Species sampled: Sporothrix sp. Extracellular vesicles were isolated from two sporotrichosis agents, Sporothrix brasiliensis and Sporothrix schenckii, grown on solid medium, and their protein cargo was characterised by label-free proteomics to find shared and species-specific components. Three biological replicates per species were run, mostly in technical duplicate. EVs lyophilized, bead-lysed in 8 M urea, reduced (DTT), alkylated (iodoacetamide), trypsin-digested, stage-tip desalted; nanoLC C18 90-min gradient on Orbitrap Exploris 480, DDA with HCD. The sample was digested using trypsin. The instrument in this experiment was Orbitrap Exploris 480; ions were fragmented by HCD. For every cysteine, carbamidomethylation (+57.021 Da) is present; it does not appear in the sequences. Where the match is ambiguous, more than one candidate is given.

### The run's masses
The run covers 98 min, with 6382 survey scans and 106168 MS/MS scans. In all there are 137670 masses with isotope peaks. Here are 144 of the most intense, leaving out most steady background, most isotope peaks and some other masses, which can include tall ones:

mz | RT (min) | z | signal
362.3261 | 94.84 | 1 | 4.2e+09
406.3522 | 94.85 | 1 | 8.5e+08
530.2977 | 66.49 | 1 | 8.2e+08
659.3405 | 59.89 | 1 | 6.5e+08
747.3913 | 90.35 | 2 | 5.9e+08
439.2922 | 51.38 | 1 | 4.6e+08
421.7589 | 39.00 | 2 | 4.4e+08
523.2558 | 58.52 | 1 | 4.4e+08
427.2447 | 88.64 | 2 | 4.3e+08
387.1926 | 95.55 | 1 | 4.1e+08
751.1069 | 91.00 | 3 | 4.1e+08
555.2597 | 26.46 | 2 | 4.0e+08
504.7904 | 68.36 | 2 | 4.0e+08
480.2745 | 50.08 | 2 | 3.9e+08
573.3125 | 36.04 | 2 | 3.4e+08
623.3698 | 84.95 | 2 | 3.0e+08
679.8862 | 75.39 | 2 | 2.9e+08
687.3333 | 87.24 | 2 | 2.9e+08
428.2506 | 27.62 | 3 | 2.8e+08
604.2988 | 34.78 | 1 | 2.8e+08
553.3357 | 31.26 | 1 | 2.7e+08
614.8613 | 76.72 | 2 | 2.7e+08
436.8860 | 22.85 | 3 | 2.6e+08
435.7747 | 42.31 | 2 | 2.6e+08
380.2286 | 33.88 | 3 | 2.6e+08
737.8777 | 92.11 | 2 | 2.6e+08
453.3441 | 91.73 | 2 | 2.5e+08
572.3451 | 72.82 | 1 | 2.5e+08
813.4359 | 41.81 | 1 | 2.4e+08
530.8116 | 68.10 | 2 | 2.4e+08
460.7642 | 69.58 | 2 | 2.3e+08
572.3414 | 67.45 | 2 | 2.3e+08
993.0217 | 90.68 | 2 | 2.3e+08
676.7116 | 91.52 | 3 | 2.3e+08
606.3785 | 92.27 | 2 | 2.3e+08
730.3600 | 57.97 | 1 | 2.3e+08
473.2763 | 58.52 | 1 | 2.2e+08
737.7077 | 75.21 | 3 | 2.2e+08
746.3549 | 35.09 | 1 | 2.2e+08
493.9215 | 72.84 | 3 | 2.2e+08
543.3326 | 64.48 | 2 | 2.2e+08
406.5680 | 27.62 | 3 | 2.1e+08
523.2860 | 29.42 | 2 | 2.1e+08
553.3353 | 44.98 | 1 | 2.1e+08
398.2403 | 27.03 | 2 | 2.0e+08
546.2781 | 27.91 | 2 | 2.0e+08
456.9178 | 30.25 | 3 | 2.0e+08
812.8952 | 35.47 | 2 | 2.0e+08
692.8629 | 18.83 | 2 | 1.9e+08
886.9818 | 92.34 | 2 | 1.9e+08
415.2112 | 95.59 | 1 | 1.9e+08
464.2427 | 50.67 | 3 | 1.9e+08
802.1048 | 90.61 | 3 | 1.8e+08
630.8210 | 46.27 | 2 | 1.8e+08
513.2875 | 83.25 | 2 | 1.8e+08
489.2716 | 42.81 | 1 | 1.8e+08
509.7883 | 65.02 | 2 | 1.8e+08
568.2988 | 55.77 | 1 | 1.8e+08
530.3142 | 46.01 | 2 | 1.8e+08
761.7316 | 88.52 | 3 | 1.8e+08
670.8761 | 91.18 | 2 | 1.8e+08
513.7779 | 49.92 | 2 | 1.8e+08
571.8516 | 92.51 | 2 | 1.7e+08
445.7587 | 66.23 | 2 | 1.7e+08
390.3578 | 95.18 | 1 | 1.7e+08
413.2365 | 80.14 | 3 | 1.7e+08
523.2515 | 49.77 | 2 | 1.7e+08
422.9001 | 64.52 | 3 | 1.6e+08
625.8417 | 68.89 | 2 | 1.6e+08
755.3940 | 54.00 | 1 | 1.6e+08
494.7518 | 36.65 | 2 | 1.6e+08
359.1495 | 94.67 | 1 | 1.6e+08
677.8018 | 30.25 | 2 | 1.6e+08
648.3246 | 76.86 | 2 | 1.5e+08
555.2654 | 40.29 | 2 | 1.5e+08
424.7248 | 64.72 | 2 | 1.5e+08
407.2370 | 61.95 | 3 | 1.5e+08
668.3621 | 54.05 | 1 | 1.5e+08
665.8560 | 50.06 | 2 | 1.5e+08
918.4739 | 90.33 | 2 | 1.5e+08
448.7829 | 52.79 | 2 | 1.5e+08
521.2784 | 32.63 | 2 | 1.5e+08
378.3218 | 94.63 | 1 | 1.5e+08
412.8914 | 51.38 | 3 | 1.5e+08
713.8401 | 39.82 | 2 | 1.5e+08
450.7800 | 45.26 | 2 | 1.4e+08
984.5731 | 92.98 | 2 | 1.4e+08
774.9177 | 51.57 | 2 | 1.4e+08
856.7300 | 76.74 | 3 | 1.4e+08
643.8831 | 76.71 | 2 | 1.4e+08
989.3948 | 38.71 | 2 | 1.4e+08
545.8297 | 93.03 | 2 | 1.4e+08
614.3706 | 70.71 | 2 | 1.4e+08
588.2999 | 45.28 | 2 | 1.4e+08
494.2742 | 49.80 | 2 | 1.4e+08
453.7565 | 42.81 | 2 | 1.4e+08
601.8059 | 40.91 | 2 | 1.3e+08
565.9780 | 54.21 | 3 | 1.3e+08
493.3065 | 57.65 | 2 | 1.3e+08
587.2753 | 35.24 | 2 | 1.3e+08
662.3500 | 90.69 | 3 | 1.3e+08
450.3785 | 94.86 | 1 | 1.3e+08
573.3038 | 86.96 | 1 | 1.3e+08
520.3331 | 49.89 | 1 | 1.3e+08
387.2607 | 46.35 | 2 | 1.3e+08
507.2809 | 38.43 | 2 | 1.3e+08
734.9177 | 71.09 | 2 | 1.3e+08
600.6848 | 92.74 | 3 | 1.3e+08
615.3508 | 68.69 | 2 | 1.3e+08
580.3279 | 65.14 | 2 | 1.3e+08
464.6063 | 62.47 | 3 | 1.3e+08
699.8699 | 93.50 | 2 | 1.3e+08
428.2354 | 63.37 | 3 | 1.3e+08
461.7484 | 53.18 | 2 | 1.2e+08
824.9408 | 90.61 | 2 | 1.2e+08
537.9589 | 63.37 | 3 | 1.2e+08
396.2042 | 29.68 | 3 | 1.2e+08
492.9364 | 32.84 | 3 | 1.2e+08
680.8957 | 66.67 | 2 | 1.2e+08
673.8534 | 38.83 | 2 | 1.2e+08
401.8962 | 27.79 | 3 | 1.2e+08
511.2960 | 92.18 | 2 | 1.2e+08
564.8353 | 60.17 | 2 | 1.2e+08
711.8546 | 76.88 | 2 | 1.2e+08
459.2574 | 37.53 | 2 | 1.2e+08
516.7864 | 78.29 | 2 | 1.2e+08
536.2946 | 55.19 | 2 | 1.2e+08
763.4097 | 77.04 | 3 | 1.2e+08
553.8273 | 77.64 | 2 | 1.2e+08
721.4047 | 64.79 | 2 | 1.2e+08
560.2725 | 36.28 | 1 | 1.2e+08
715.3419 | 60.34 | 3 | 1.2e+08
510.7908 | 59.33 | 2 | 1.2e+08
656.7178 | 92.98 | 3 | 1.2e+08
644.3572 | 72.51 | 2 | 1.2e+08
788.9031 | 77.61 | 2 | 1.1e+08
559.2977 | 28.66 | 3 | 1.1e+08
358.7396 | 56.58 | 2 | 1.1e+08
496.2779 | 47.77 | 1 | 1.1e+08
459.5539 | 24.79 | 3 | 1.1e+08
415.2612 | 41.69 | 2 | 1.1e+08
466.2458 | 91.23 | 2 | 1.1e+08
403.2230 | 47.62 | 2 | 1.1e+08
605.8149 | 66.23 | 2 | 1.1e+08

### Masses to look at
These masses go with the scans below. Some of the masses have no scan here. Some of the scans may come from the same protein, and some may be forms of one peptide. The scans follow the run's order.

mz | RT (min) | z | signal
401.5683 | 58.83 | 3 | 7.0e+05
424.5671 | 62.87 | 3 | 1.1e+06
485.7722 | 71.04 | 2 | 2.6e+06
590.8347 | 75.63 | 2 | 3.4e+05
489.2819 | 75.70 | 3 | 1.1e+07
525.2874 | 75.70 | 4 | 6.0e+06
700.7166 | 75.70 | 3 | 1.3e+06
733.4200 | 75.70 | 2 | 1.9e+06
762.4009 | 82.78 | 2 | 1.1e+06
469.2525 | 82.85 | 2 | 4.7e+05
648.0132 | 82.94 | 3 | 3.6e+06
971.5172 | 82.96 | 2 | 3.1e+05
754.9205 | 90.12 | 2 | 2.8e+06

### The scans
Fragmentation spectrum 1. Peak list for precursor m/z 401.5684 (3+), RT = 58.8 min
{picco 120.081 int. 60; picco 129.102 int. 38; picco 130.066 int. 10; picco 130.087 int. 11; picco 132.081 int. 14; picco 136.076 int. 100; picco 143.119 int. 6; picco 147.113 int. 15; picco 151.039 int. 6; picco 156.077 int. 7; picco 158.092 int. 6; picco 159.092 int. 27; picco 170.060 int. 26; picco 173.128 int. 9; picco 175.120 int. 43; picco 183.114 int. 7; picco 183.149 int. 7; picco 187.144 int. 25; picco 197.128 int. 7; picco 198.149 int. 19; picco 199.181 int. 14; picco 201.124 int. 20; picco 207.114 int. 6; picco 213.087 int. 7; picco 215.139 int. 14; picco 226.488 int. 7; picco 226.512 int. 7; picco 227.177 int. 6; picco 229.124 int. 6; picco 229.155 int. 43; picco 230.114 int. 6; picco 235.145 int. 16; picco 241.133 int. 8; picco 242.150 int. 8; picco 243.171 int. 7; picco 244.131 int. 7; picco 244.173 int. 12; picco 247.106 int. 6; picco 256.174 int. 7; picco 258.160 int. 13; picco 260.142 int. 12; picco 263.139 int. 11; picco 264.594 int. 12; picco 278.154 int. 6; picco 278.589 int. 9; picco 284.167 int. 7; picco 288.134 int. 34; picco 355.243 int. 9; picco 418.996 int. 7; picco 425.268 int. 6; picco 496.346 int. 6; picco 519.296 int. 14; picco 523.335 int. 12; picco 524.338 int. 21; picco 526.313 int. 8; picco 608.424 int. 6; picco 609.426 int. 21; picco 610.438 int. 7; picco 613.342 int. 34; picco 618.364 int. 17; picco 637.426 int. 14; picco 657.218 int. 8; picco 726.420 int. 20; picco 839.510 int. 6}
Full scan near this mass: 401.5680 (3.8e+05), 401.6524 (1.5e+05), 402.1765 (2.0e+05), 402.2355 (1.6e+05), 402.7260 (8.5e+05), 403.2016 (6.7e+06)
Peak annotations: 175.120 y1+, 425.268 y3+, 526.313 y4+, 613.342 y5+, 726.420 y6+, 839.510 y7+, 263.139 b2+, 158.092 y1-NH3+, 235.145 a2+, 136.076 imm Y
ID: VYTLISTLHR (99%)

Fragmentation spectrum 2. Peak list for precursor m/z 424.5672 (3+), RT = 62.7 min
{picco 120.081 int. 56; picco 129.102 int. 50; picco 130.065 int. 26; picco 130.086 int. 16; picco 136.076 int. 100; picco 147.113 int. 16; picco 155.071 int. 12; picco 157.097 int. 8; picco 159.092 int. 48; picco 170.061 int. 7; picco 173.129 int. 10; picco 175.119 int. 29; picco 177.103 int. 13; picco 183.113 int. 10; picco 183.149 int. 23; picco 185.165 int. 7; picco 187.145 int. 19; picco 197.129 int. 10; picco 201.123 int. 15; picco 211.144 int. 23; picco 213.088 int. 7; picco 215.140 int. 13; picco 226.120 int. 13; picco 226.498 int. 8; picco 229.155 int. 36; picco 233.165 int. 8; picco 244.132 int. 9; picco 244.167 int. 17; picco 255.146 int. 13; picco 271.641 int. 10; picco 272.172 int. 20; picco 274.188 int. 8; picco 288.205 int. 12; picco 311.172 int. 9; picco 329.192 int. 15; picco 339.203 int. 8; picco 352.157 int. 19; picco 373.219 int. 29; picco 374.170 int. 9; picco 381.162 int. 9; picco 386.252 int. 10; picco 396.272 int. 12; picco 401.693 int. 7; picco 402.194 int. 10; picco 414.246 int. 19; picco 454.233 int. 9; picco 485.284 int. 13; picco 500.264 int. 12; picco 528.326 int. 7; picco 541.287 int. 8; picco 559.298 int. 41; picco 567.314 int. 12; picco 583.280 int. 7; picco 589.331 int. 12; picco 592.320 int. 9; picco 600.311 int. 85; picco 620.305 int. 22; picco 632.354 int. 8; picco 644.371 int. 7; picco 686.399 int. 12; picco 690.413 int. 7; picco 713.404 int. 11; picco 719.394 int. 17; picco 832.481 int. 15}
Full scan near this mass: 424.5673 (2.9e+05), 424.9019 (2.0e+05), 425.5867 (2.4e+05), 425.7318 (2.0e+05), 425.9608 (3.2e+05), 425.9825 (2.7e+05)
Peak annotations: 175.119 y1+, 272.172 y2+, 373.219 y3+, 559.298 y4+, 414.246 b4+, 485.284 b5+, 600.311 b6+, 255.146 y2-NH3+, 541.287 y4-H2O+, 271.641 y4-NH3++, 583.280 b6-NH3+, 386.252 a4+, 159.092 imm W
ID: RSGIADLWTPR (99%)

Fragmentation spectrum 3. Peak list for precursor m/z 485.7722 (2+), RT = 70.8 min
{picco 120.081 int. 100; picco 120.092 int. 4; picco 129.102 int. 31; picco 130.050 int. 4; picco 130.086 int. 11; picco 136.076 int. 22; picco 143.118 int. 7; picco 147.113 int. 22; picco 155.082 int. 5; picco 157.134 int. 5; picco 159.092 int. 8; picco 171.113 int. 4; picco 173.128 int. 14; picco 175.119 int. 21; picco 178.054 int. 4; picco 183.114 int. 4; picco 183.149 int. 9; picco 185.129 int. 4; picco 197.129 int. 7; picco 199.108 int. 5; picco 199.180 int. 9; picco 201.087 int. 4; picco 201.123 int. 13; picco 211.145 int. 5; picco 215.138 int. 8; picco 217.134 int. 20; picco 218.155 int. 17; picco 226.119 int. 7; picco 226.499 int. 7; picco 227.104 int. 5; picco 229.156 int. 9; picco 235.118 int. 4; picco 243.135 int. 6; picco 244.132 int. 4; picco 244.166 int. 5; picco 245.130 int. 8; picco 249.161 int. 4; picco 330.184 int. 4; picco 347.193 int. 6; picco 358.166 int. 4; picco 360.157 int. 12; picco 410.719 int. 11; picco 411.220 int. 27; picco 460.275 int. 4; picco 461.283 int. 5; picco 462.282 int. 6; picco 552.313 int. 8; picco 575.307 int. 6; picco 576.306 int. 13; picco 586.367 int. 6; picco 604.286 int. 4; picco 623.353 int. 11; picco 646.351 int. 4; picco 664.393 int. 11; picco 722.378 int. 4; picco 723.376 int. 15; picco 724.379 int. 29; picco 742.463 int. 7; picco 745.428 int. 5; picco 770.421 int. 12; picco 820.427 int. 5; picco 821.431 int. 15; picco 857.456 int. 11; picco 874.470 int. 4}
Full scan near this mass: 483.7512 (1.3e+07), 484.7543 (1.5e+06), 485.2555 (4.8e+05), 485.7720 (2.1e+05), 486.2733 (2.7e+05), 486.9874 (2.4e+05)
Peak annotations: 175.119 y1+, 552.313 y4+, 623.353 y5+, 770.421 y6+, 857.456 y7+, 201.123 b2+, 183.114 b2-H2O+, 330.184 b3-H2O+, 173.128 a2+, 120.081 imm F, 136.076 imm Y
ID: LSFATLYR (99%)

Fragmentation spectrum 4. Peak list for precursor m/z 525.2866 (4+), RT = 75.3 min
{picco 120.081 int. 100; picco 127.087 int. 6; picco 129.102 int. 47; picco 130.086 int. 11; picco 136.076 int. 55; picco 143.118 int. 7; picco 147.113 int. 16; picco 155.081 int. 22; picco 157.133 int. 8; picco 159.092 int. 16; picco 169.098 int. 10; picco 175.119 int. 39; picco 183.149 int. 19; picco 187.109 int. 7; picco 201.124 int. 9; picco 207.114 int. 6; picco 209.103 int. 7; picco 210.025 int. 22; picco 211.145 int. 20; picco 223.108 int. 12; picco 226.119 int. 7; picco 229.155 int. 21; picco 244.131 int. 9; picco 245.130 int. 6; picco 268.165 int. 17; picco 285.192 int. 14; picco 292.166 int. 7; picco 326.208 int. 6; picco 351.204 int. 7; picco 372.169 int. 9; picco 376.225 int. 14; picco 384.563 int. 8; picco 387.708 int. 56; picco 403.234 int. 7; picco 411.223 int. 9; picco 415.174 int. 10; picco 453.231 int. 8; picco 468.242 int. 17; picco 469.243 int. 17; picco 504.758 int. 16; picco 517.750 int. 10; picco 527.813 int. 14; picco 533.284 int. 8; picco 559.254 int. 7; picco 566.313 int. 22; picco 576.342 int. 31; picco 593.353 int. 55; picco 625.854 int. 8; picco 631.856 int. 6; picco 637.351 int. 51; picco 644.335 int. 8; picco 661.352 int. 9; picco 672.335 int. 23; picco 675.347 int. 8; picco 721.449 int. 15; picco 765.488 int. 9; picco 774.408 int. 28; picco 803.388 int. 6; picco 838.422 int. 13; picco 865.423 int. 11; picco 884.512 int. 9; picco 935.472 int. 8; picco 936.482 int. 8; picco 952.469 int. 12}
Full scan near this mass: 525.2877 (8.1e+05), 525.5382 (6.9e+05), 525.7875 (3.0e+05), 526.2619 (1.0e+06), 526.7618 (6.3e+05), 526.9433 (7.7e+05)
Peak annotations: 175.119 y1+, 593.353 y5+, 721.449 y6+, 884.512 y7+, 527.813 y9++, 576.342 y10++, 384.563 y10+++, 211.145 b2+, 672.335 b7+, 631.856 y11-NH3++, 183.149 a2+, 268.165 int PGL, 559.254 int PAFGGE, 120.081 imm F, 136.076 imm Y
ID: LPAFGGEFQPGLYKPIAHR (90%)

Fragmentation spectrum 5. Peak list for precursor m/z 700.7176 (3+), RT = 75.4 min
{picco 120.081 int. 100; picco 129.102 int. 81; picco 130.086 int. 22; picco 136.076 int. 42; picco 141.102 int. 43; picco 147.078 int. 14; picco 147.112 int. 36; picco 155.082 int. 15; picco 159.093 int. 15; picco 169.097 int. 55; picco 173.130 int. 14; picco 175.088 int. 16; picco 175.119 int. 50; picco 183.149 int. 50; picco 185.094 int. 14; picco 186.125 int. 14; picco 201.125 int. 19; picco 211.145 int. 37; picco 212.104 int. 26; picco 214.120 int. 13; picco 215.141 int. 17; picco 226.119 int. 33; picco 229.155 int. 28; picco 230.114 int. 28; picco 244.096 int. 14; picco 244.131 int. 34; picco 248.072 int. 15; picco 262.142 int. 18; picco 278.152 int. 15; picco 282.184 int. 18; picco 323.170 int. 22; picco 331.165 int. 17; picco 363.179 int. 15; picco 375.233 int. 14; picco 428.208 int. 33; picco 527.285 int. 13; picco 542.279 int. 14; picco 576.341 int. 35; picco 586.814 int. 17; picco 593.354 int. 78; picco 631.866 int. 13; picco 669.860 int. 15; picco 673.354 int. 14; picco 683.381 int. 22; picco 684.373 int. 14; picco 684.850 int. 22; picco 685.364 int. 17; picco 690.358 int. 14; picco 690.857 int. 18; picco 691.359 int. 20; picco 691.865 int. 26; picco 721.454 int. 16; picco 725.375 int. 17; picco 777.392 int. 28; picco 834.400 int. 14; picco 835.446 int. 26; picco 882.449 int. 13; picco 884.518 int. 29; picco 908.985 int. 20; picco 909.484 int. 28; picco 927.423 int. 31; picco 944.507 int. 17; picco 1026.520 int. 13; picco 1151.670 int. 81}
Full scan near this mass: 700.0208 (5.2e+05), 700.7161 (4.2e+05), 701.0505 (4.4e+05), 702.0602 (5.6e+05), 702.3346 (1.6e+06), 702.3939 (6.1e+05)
Peak annotations: 175.119 y1+, 593.354 y5+, 721.454 y6+, 884.518 y7+, 1151.670 y10+, 576.341 y10++, 835.446 y15++, 908.985 y16++, 944.507 y17++, 211.145 b2+, 282.184 b3+, 631.866 y11-NH3++, 1026.520 b10-H2O+, 183.149 a2+, 244.096 int GGE, 120.081 imm F, 136.076 imm Y, 909.484 y16++ isotope
ID: LPAFGGEFQPGLYKPIAHR isolated at M+2 (90%)

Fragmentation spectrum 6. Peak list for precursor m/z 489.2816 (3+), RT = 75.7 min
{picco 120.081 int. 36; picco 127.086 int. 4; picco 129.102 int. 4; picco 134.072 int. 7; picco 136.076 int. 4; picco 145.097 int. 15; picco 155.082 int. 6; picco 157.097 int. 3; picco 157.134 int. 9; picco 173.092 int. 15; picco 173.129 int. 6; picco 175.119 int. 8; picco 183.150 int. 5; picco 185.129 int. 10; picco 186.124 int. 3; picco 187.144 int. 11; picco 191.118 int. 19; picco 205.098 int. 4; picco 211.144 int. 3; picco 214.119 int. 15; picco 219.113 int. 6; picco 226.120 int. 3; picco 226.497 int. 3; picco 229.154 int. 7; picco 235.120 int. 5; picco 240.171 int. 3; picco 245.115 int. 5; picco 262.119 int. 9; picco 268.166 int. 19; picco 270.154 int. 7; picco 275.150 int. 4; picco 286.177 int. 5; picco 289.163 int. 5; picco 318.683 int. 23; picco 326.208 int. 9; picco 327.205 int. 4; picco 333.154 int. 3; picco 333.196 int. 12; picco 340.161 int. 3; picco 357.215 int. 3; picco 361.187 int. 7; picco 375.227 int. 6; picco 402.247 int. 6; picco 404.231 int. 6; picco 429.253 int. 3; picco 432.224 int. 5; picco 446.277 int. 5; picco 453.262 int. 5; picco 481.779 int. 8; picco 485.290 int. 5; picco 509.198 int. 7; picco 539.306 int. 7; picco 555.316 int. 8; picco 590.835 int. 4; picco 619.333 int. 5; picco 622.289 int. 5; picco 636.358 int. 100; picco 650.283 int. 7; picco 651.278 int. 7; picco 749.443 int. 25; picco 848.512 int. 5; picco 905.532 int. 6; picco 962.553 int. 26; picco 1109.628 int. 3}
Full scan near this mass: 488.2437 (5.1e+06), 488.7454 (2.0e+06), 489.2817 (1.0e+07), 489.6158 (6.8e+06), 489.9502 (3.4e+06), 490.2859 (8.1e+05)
Peak annotations: 175.119 y1+, 289.163 y2+, 402.247 y3+, 539.306 y4+, 270.154 y4++, 636.358 y5+, 318.683 y5++, 749.443 y6+, 375.227 y6++, 848.512 y7+, 905.532 y8+, 962.553 y9+, 481.779 y9++, 1109.628 y10+, 555.316 y10++, 590.835 y11++, 173.092 b2+, 286.177 b3+, 357.215 b4+, 619.333 y5-NH3+, 155.082 b2-H2O+, 268.166 b3-H2O+, 145.097 a2+, 129.102 int GV-CO, 157.097 int GV, 157.134 int IA-CO, 183.150 int LP-CO, 185.129 int IA, 191.118 int AF-CO, 205.098 int FG, 211.144 int LP, 214.119 int GGV, 219.113 int AF, 235.120 int PH, 262.119 int FGG, 327.205 int GGVL, 333.154 int AFGG, 361.187 int FGGV, 120.081 imm F
ID: ATIAFGGVLPHINR (99%)

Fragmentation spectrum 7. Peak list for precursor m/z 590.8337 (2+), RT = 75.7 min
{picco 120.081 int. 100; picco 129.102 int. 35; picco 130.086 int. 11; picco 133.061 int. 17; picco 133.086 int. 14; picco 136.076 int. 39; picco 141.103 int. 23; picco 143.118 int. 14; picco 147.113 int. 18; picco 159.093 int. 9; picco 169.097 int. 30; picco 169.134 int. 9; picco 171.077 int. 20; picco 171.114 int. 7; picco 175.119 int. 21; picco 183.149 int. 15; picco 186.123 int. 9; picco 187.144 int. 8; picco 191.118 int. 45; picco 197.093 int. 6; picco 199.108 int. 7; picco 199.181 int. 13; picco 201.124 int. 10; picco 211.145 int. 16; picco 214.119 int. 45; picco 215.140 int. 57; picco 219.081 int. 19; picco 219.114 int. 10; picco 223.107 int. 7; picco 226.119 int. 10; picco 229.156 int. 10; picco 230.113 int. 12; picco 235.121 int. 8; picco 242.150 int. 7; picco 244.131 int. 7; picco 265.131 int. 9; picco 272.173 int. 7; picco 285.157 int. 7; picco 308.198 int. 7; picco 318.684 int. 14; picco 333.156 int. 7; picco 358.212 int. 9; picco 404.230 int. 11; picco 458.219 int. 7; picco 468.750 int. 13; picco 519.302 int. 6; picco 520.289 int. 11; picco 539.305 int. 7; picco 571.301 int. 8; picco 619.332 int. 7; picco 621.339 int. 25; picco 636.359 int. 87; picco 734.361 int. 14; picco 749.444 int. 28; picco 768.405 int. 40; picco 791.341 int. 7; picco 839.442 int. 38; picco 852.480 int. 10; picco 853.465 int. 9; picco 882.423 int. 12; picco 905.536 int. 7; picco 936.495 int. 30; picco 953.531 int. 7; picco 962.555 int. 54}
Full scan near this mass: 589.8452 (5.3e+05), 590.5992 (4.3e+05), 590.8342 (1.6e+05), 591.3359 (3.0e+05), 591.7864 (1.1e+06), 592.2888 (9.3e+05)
Compared with scan 6, this peptide measures about 285.17 Da lighter. Shared peaks include scan 6's y1+, y4+, y5+, y5++, y6+, y8+ and y9+.
Peak annotations: 175.119 y1+, 539.305 y4+, 636.359 y5+, 318.684 y5++, 749.444 y6+, 905.536 y8+, 962.555 y9+, 219.114 b2+, 333.156 b4+, 619.332 y5-NH3+, 191.118 a2+, 214.119 int GGV, 120.081 imm F
ID: AFGGVLPHINR (99%)

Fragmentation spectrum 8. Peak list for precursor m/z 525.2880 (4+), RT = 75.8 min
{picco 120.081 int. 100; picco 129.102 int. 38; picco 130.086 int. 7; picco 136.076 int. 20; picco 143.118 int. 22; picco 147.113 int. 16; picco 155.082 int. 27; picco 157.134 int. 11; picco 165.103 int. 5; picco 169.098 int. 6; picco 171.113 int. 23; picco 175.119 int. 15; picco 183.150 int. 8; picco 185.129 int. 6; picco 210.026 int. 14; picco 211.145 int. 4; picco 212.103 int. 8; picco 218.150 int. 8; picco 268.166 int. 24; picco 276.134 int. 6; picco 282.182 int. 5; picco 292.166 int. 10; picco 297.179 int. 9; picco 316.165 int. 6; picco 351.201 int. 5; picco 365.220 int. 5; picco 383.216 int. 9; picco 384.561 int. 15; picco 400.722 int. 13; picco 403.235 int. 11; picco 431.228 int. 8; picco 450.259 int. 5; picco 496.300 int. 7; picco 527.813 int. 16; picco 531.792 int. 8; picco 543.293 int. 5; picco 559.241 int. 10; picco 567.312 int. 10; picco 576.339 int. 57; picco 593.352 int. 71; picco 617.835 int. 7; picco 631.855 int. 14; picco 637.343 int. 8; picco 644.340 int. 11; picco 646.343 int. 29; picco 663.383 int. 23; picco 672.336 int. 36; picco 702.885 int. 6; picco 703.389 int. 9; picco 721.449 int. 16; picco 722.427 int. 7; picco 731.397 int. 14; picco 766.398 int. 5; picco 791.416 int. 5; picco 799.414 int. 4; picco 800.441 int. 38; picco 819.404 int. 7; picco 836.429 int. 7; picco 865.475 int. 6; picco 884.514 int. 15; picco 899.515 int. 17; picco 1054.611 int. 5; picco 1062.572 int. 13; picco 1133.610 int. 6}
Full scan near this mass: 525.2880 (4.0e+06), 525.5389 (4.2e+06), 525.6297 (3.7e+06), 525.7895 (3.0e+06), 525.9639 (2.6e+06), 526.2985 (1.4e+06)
Same precursor as scan 4. Recurring here: scan 4's b7+, y1+, y5+, y6+, y7+, y9++, y10++ and y10+++.
Peak annotations: 175.119 y1+, 383.216 y3+, 496.300 y4+, 593.352 y5+, 297.179 y5++, 721.449 y6+, 884.514 y7+, 1054.611 y9+, 527.813 y9++, 576.339 y10++, 384.561 y10+++, 211.145 b2+, 282.182 b3+, 543.293 b6+, 672.336 b7+, 819.404 b8+, 631.855 y11-NH3++, 183.150 a2+, 644.340 a7+, 155.082 int PG, 157.134 int IA-CO, 169.098 int PA, 185.129 int IA, 268.166 int PGL, 276.134 int FQ, 292.166 int YK, 316.165 int PAF, 431.228 int PGLY, 120.081 imm F, 136.076 imm Y
ID: LPAFGGEFQPGLYKPIAHR (99%)
Further peaks fit a co-eluting peptide: LGLGTAYVHGLQFAK, 3+, precursor 525.63. Ions: 147.113 y1+, 171.113 b2+, 218.150 y2+, 365.220 y3+, 663.383 y6+, 800.441 y7+, 899.515 y8+, 1062.572 y9+, 1133.610 y10+

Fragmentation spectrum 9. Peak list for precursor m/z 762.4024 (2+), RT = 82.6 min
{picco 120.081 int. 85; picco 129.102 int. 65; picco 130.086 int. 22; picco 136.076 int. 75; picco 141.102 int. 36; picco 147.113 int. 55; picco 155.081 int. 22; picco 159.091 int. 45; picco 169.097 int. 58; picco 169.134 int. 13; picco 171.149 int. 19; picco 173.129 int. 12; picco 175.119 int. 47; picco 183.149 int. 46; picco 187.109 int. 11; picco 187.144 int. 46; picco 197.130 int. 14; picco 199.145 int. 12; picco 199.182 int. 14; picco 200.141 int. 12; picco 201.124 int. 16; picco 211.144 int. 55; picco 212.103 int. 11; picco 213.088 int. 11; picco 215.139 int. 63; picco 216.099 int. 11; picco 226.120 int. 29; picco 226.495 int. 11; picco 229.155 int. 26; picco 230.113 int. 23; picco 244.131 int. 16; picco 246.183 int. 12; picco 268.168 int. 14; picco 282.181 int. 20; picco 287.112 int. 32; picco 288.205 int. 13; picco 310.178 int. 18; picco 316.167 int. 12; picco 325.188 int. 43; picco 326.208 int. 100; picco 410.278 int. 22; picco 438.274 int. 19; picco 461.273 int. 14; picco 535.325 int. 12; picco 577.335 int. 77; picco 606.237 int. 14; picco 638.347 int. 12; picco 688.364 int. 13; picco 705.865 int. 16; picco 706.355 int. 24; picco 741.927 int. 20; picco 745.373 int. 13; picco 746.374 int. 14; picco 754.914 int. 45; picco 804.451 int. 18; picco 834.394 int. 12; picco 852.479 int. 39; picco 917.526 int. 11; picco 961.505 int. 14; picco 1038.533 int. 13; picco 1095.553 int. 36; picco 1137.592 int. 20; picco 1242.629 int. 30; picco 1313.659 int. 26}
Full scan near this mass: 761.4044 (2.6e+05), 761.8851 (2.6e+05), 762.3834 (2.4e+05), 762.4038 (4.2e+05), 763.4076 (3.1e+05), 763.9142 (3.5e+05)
Relative to scan 8, this peptide measures about 574.33 Da lighter. Recurring here: scan 8's b2+ and b3+. Moved by the same mass: scan 8's y6+ to 147.113 (y1+ here), y7+ to 310.178 (y2+ here).
Peak annotations: 147.113 y1+, 310.178 y2+, 577.335 y5+, 852.479 y7+, 1038.533 y9+, 1095.553 y10+, 1242.629 y11+, 1313.659 y12+, 705.865 y13++, 211.144 b2+, 282.181 b3+, 129.102 y1-H2O+, 130.086 y1-NH3+, 688.364 y6-NH3+, 183.149 a2+, 268.168 int PGL, 316.167 int PAF, 120.081 imm F, 136.076 imm Y
ID: LPAFGGEFQPGLYK (99%)

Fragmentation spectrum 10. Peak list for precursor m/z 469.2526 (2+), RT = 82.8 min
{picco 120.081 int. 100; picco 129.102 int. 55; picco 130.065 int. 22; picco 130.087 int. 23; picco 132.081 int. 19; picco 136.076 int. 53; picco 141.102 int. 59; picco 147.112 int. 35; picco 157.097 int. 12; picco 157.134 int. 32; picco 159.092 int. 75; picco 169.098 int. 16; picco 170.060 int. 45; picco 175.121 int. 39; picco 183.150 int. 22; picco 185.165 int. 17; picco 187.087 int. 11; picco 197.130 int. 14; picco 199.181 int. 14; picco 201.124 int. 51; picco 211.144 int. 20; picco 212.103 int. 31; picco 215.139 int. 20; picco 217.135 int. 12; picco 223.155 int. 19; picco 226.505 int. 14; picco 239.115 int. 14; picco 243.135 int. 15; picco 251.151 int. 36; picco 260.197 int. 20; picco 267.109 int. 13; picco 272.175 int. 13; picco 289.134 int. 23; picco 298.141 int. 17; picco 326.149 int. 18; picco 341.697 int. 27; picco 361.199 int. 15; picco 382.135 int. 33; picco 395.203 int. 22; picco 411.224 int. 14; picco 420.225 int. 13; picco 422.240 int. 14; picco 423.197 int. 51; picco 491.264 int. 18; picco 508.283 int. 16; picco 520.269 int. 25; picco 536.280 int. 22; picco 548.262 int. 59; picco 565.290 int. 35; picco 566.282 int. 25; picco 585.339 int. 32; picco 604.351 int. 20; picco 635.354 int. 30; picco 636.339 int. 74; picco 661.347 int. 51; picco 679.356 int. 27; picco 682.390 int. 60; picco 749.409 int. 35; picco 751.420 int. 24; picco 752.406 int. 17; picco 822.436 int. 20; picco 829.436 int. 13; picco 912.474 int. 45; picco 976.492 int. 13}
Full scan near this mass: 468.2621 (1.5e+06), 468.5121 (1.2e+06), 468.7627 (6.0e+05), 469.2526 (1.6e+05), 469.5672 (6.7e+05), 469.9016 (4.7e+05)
Peak annotations: 147.112 y1+, 260.197 y2+, 420.225 y3+, 491.264 y4+, 604.351 y5+, 751.420 y6+, 129.102 y1-H2O+, 130.087 y1-NH3+, 120.081 imm F, 159.092 imm W
ID: WFLACLK (99%)

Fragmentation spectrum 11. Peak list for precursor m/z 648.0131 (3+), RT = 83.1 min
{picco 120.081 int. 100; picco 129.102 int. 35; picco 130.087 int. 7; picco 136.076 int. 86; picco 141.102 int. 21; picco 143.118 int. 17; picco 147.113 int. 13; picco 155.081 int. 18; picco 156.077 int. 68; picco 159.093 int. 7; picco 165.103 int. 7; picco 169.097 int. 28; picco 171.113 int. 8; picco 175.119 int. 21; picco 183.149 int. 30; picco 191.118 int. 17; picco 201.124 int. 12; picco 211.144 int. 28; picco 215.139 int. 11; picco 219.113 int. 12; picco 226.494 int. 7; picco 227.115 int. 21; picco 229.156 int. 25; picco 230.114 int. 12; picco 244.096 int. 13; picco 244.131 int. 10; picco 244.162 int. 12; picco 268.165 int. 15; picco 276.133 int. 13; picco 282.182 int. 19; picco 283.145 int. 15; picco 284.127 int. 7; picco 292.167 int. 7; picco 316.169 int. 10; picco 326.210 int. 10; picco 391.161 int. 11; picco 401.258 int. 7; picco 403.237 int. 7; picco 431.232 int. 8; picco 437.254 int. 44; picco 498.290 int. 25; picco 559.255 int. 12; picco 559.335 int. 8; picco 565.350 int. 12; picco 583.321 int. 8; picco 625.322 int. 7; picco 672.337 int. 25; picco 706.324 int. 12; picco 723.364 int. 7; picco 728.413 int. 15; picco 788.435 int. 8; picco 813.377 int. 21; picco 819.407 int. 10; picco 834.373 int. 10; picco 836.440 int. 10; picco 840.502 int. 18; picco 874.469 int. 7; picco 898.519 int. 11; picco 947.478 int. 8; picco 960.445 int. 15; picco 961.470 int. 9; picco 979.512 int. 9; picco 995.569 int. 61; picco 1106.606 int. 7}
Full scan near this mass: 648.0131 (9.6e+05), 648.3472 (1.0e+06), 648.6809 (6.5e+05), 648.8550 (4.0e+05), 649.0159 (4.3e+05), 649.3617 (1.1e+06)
Compared with scan 4, the neutral mass is about 156.10 Da lighter. Recurring here: scan 4's b2+ and b7+. Shifted by that mass, divided by the ion's charge: that scan's y5+ to 437.254 (y4+ here), y6+ to 565.350 (y5+ here), y7+ to 728.413 (y6+ here), y10++ to 498.290 (y9++ here).
Peak annotations: 156.077 y1+, 227.115 y2+, 437.254 y4+, 565.350 y5+, 728.413 y6+, 898.519 y8+, 995.569 y9+, 498.290 y9++, 211.144 b2+, 282.182 b3+, 672.337 b7+, 819.407 b8+, 947.478 b9+, 1106.606 y10-NH3+, 183.149 a2+, 141.102 int PA-CO, 143.118 int GL-CO, 155.081 int PG, 169.097 int PA, 171.113 int GL, 191.118 int AF-CO, 219.113 int AF, 244.096 int GGE, 268.165 int PGL, 276.133 int FQ, 292.167 int YK, 316.169 int PAF, 391.161 int FGGE, 431.232 int PGLY, 559.255 int PAFGGE, 120.081 imm F, 136.076 imm Y
ID: LPAFGGEFQPGLYKPIAH (99%)

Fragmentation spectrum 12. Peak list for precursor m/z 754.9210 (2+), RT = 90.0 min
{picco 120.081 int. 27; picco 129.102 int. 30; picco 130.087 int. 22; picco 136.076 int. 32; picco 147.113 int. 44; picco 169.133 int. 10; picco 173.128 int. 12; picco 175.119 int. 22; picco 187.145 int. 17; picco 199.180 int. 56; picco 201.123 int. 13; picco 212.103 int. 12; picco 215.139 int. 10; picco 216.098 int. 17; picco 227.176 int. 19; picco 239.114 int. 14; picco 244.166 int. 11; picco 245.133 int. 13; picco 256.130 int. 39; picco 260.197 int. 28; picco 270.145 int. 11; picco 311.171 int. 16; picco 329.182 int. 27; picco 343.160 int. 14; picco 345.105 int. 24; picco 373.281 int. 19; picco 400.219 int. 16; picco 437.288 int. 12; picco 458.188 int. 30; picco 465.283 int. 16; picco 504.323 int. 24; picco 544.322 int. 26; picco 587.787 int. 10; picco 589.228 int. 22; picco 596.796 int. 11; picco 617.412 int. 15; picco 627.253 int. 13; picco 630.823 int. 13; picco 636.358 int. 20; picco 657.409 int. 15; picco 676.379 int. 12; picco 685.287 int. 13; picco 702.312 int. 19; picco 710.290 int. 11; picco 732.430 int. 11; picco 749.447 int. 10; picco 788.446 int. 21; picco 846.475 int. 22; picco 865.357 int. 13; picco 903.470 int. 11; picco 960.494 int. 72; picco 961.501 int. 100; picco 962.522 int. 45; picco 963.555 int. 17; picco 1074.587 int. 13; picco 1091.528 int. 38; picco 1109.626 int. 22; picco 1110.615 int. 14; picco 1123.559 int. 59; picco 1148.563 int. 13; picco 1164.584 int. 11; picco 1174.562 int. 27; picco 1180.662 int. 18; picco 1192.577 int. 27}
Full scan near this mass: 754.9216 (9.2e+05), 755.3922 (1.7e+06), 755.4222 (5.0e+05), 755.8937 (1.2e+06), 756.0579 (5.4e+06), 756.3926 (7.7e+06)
Peak annotations: 175.119 y1+, 636.358 y5+, 749.447 y6+, 1109.626 y10+, 1180.662 y11+, 216.098 b2+, 329.182 b3+, 400.219 b4+, 311.171 b3-H2O+, 120.081 imm F
ID: (carb)-ATIAFGGVLPHINR (30%) or none of these (70%)

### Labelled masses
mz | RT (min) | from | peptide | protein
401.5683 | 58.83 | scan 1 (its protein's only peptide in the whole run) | VYTLISTLHR | PXA1 (rests on one peptide)
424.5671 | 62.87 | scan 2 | RSGIADLWTPR | RBD2
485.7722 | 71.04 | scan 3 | LSFATLYR | RBD2
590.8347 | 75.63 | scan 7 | AFGGVLPHINR | HTZ1
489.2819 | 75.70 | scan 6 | ATIAFGGVLPHINR | HTZ1
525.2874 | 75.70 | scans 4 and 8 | LPAFGGEFQPGLYKPIAHR | mug86
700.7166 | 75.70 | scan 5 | LPAFGGEFQPGLYKPIAHR isolated at M+2 | mug86
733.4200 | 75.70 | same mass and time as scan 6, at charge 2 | ATIAFGGVLPHINR | HTZ1
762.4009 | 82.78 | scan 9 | LPAFGGEFQPGLYK | mug86
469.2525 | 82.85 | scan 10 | WFLACLK | kes1
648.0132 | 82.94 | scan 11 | LPAFGGEFQPGLYKPIAH | mug86
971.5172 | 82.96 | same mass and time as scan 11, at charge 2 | LPAFGGEFQPGLYKPIAH | mug86
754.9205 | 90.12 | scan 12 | (carb)-ATIAFGGVLPHINR (only a guess) | HTZ1, if the peptide is right

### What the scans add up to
- Scans 2 and 3: 2 peptides of rhomboid protease (RBD2, A0ABP0BPK7, Sporothrix eucalyptigena). These scans cover residues 10-20 and 82-89 of its 292 residues.
- Scans 4, 5, 8, 9 and 11: 3 peptides of Meiotically up-regulated protein 86 protein (mug86, A0ABP0DX55, Sporothrix epigloea). These scans cover residues 46-64 of its 279 residues.
- Scans 6 and 7: 2 peptides of Histone H2A (HTZ1, A0ABP0BP34, Sporothrix eucalyptigena). These scans cover residues 112-125 of its 141 residues. Scan 12 may belong here too.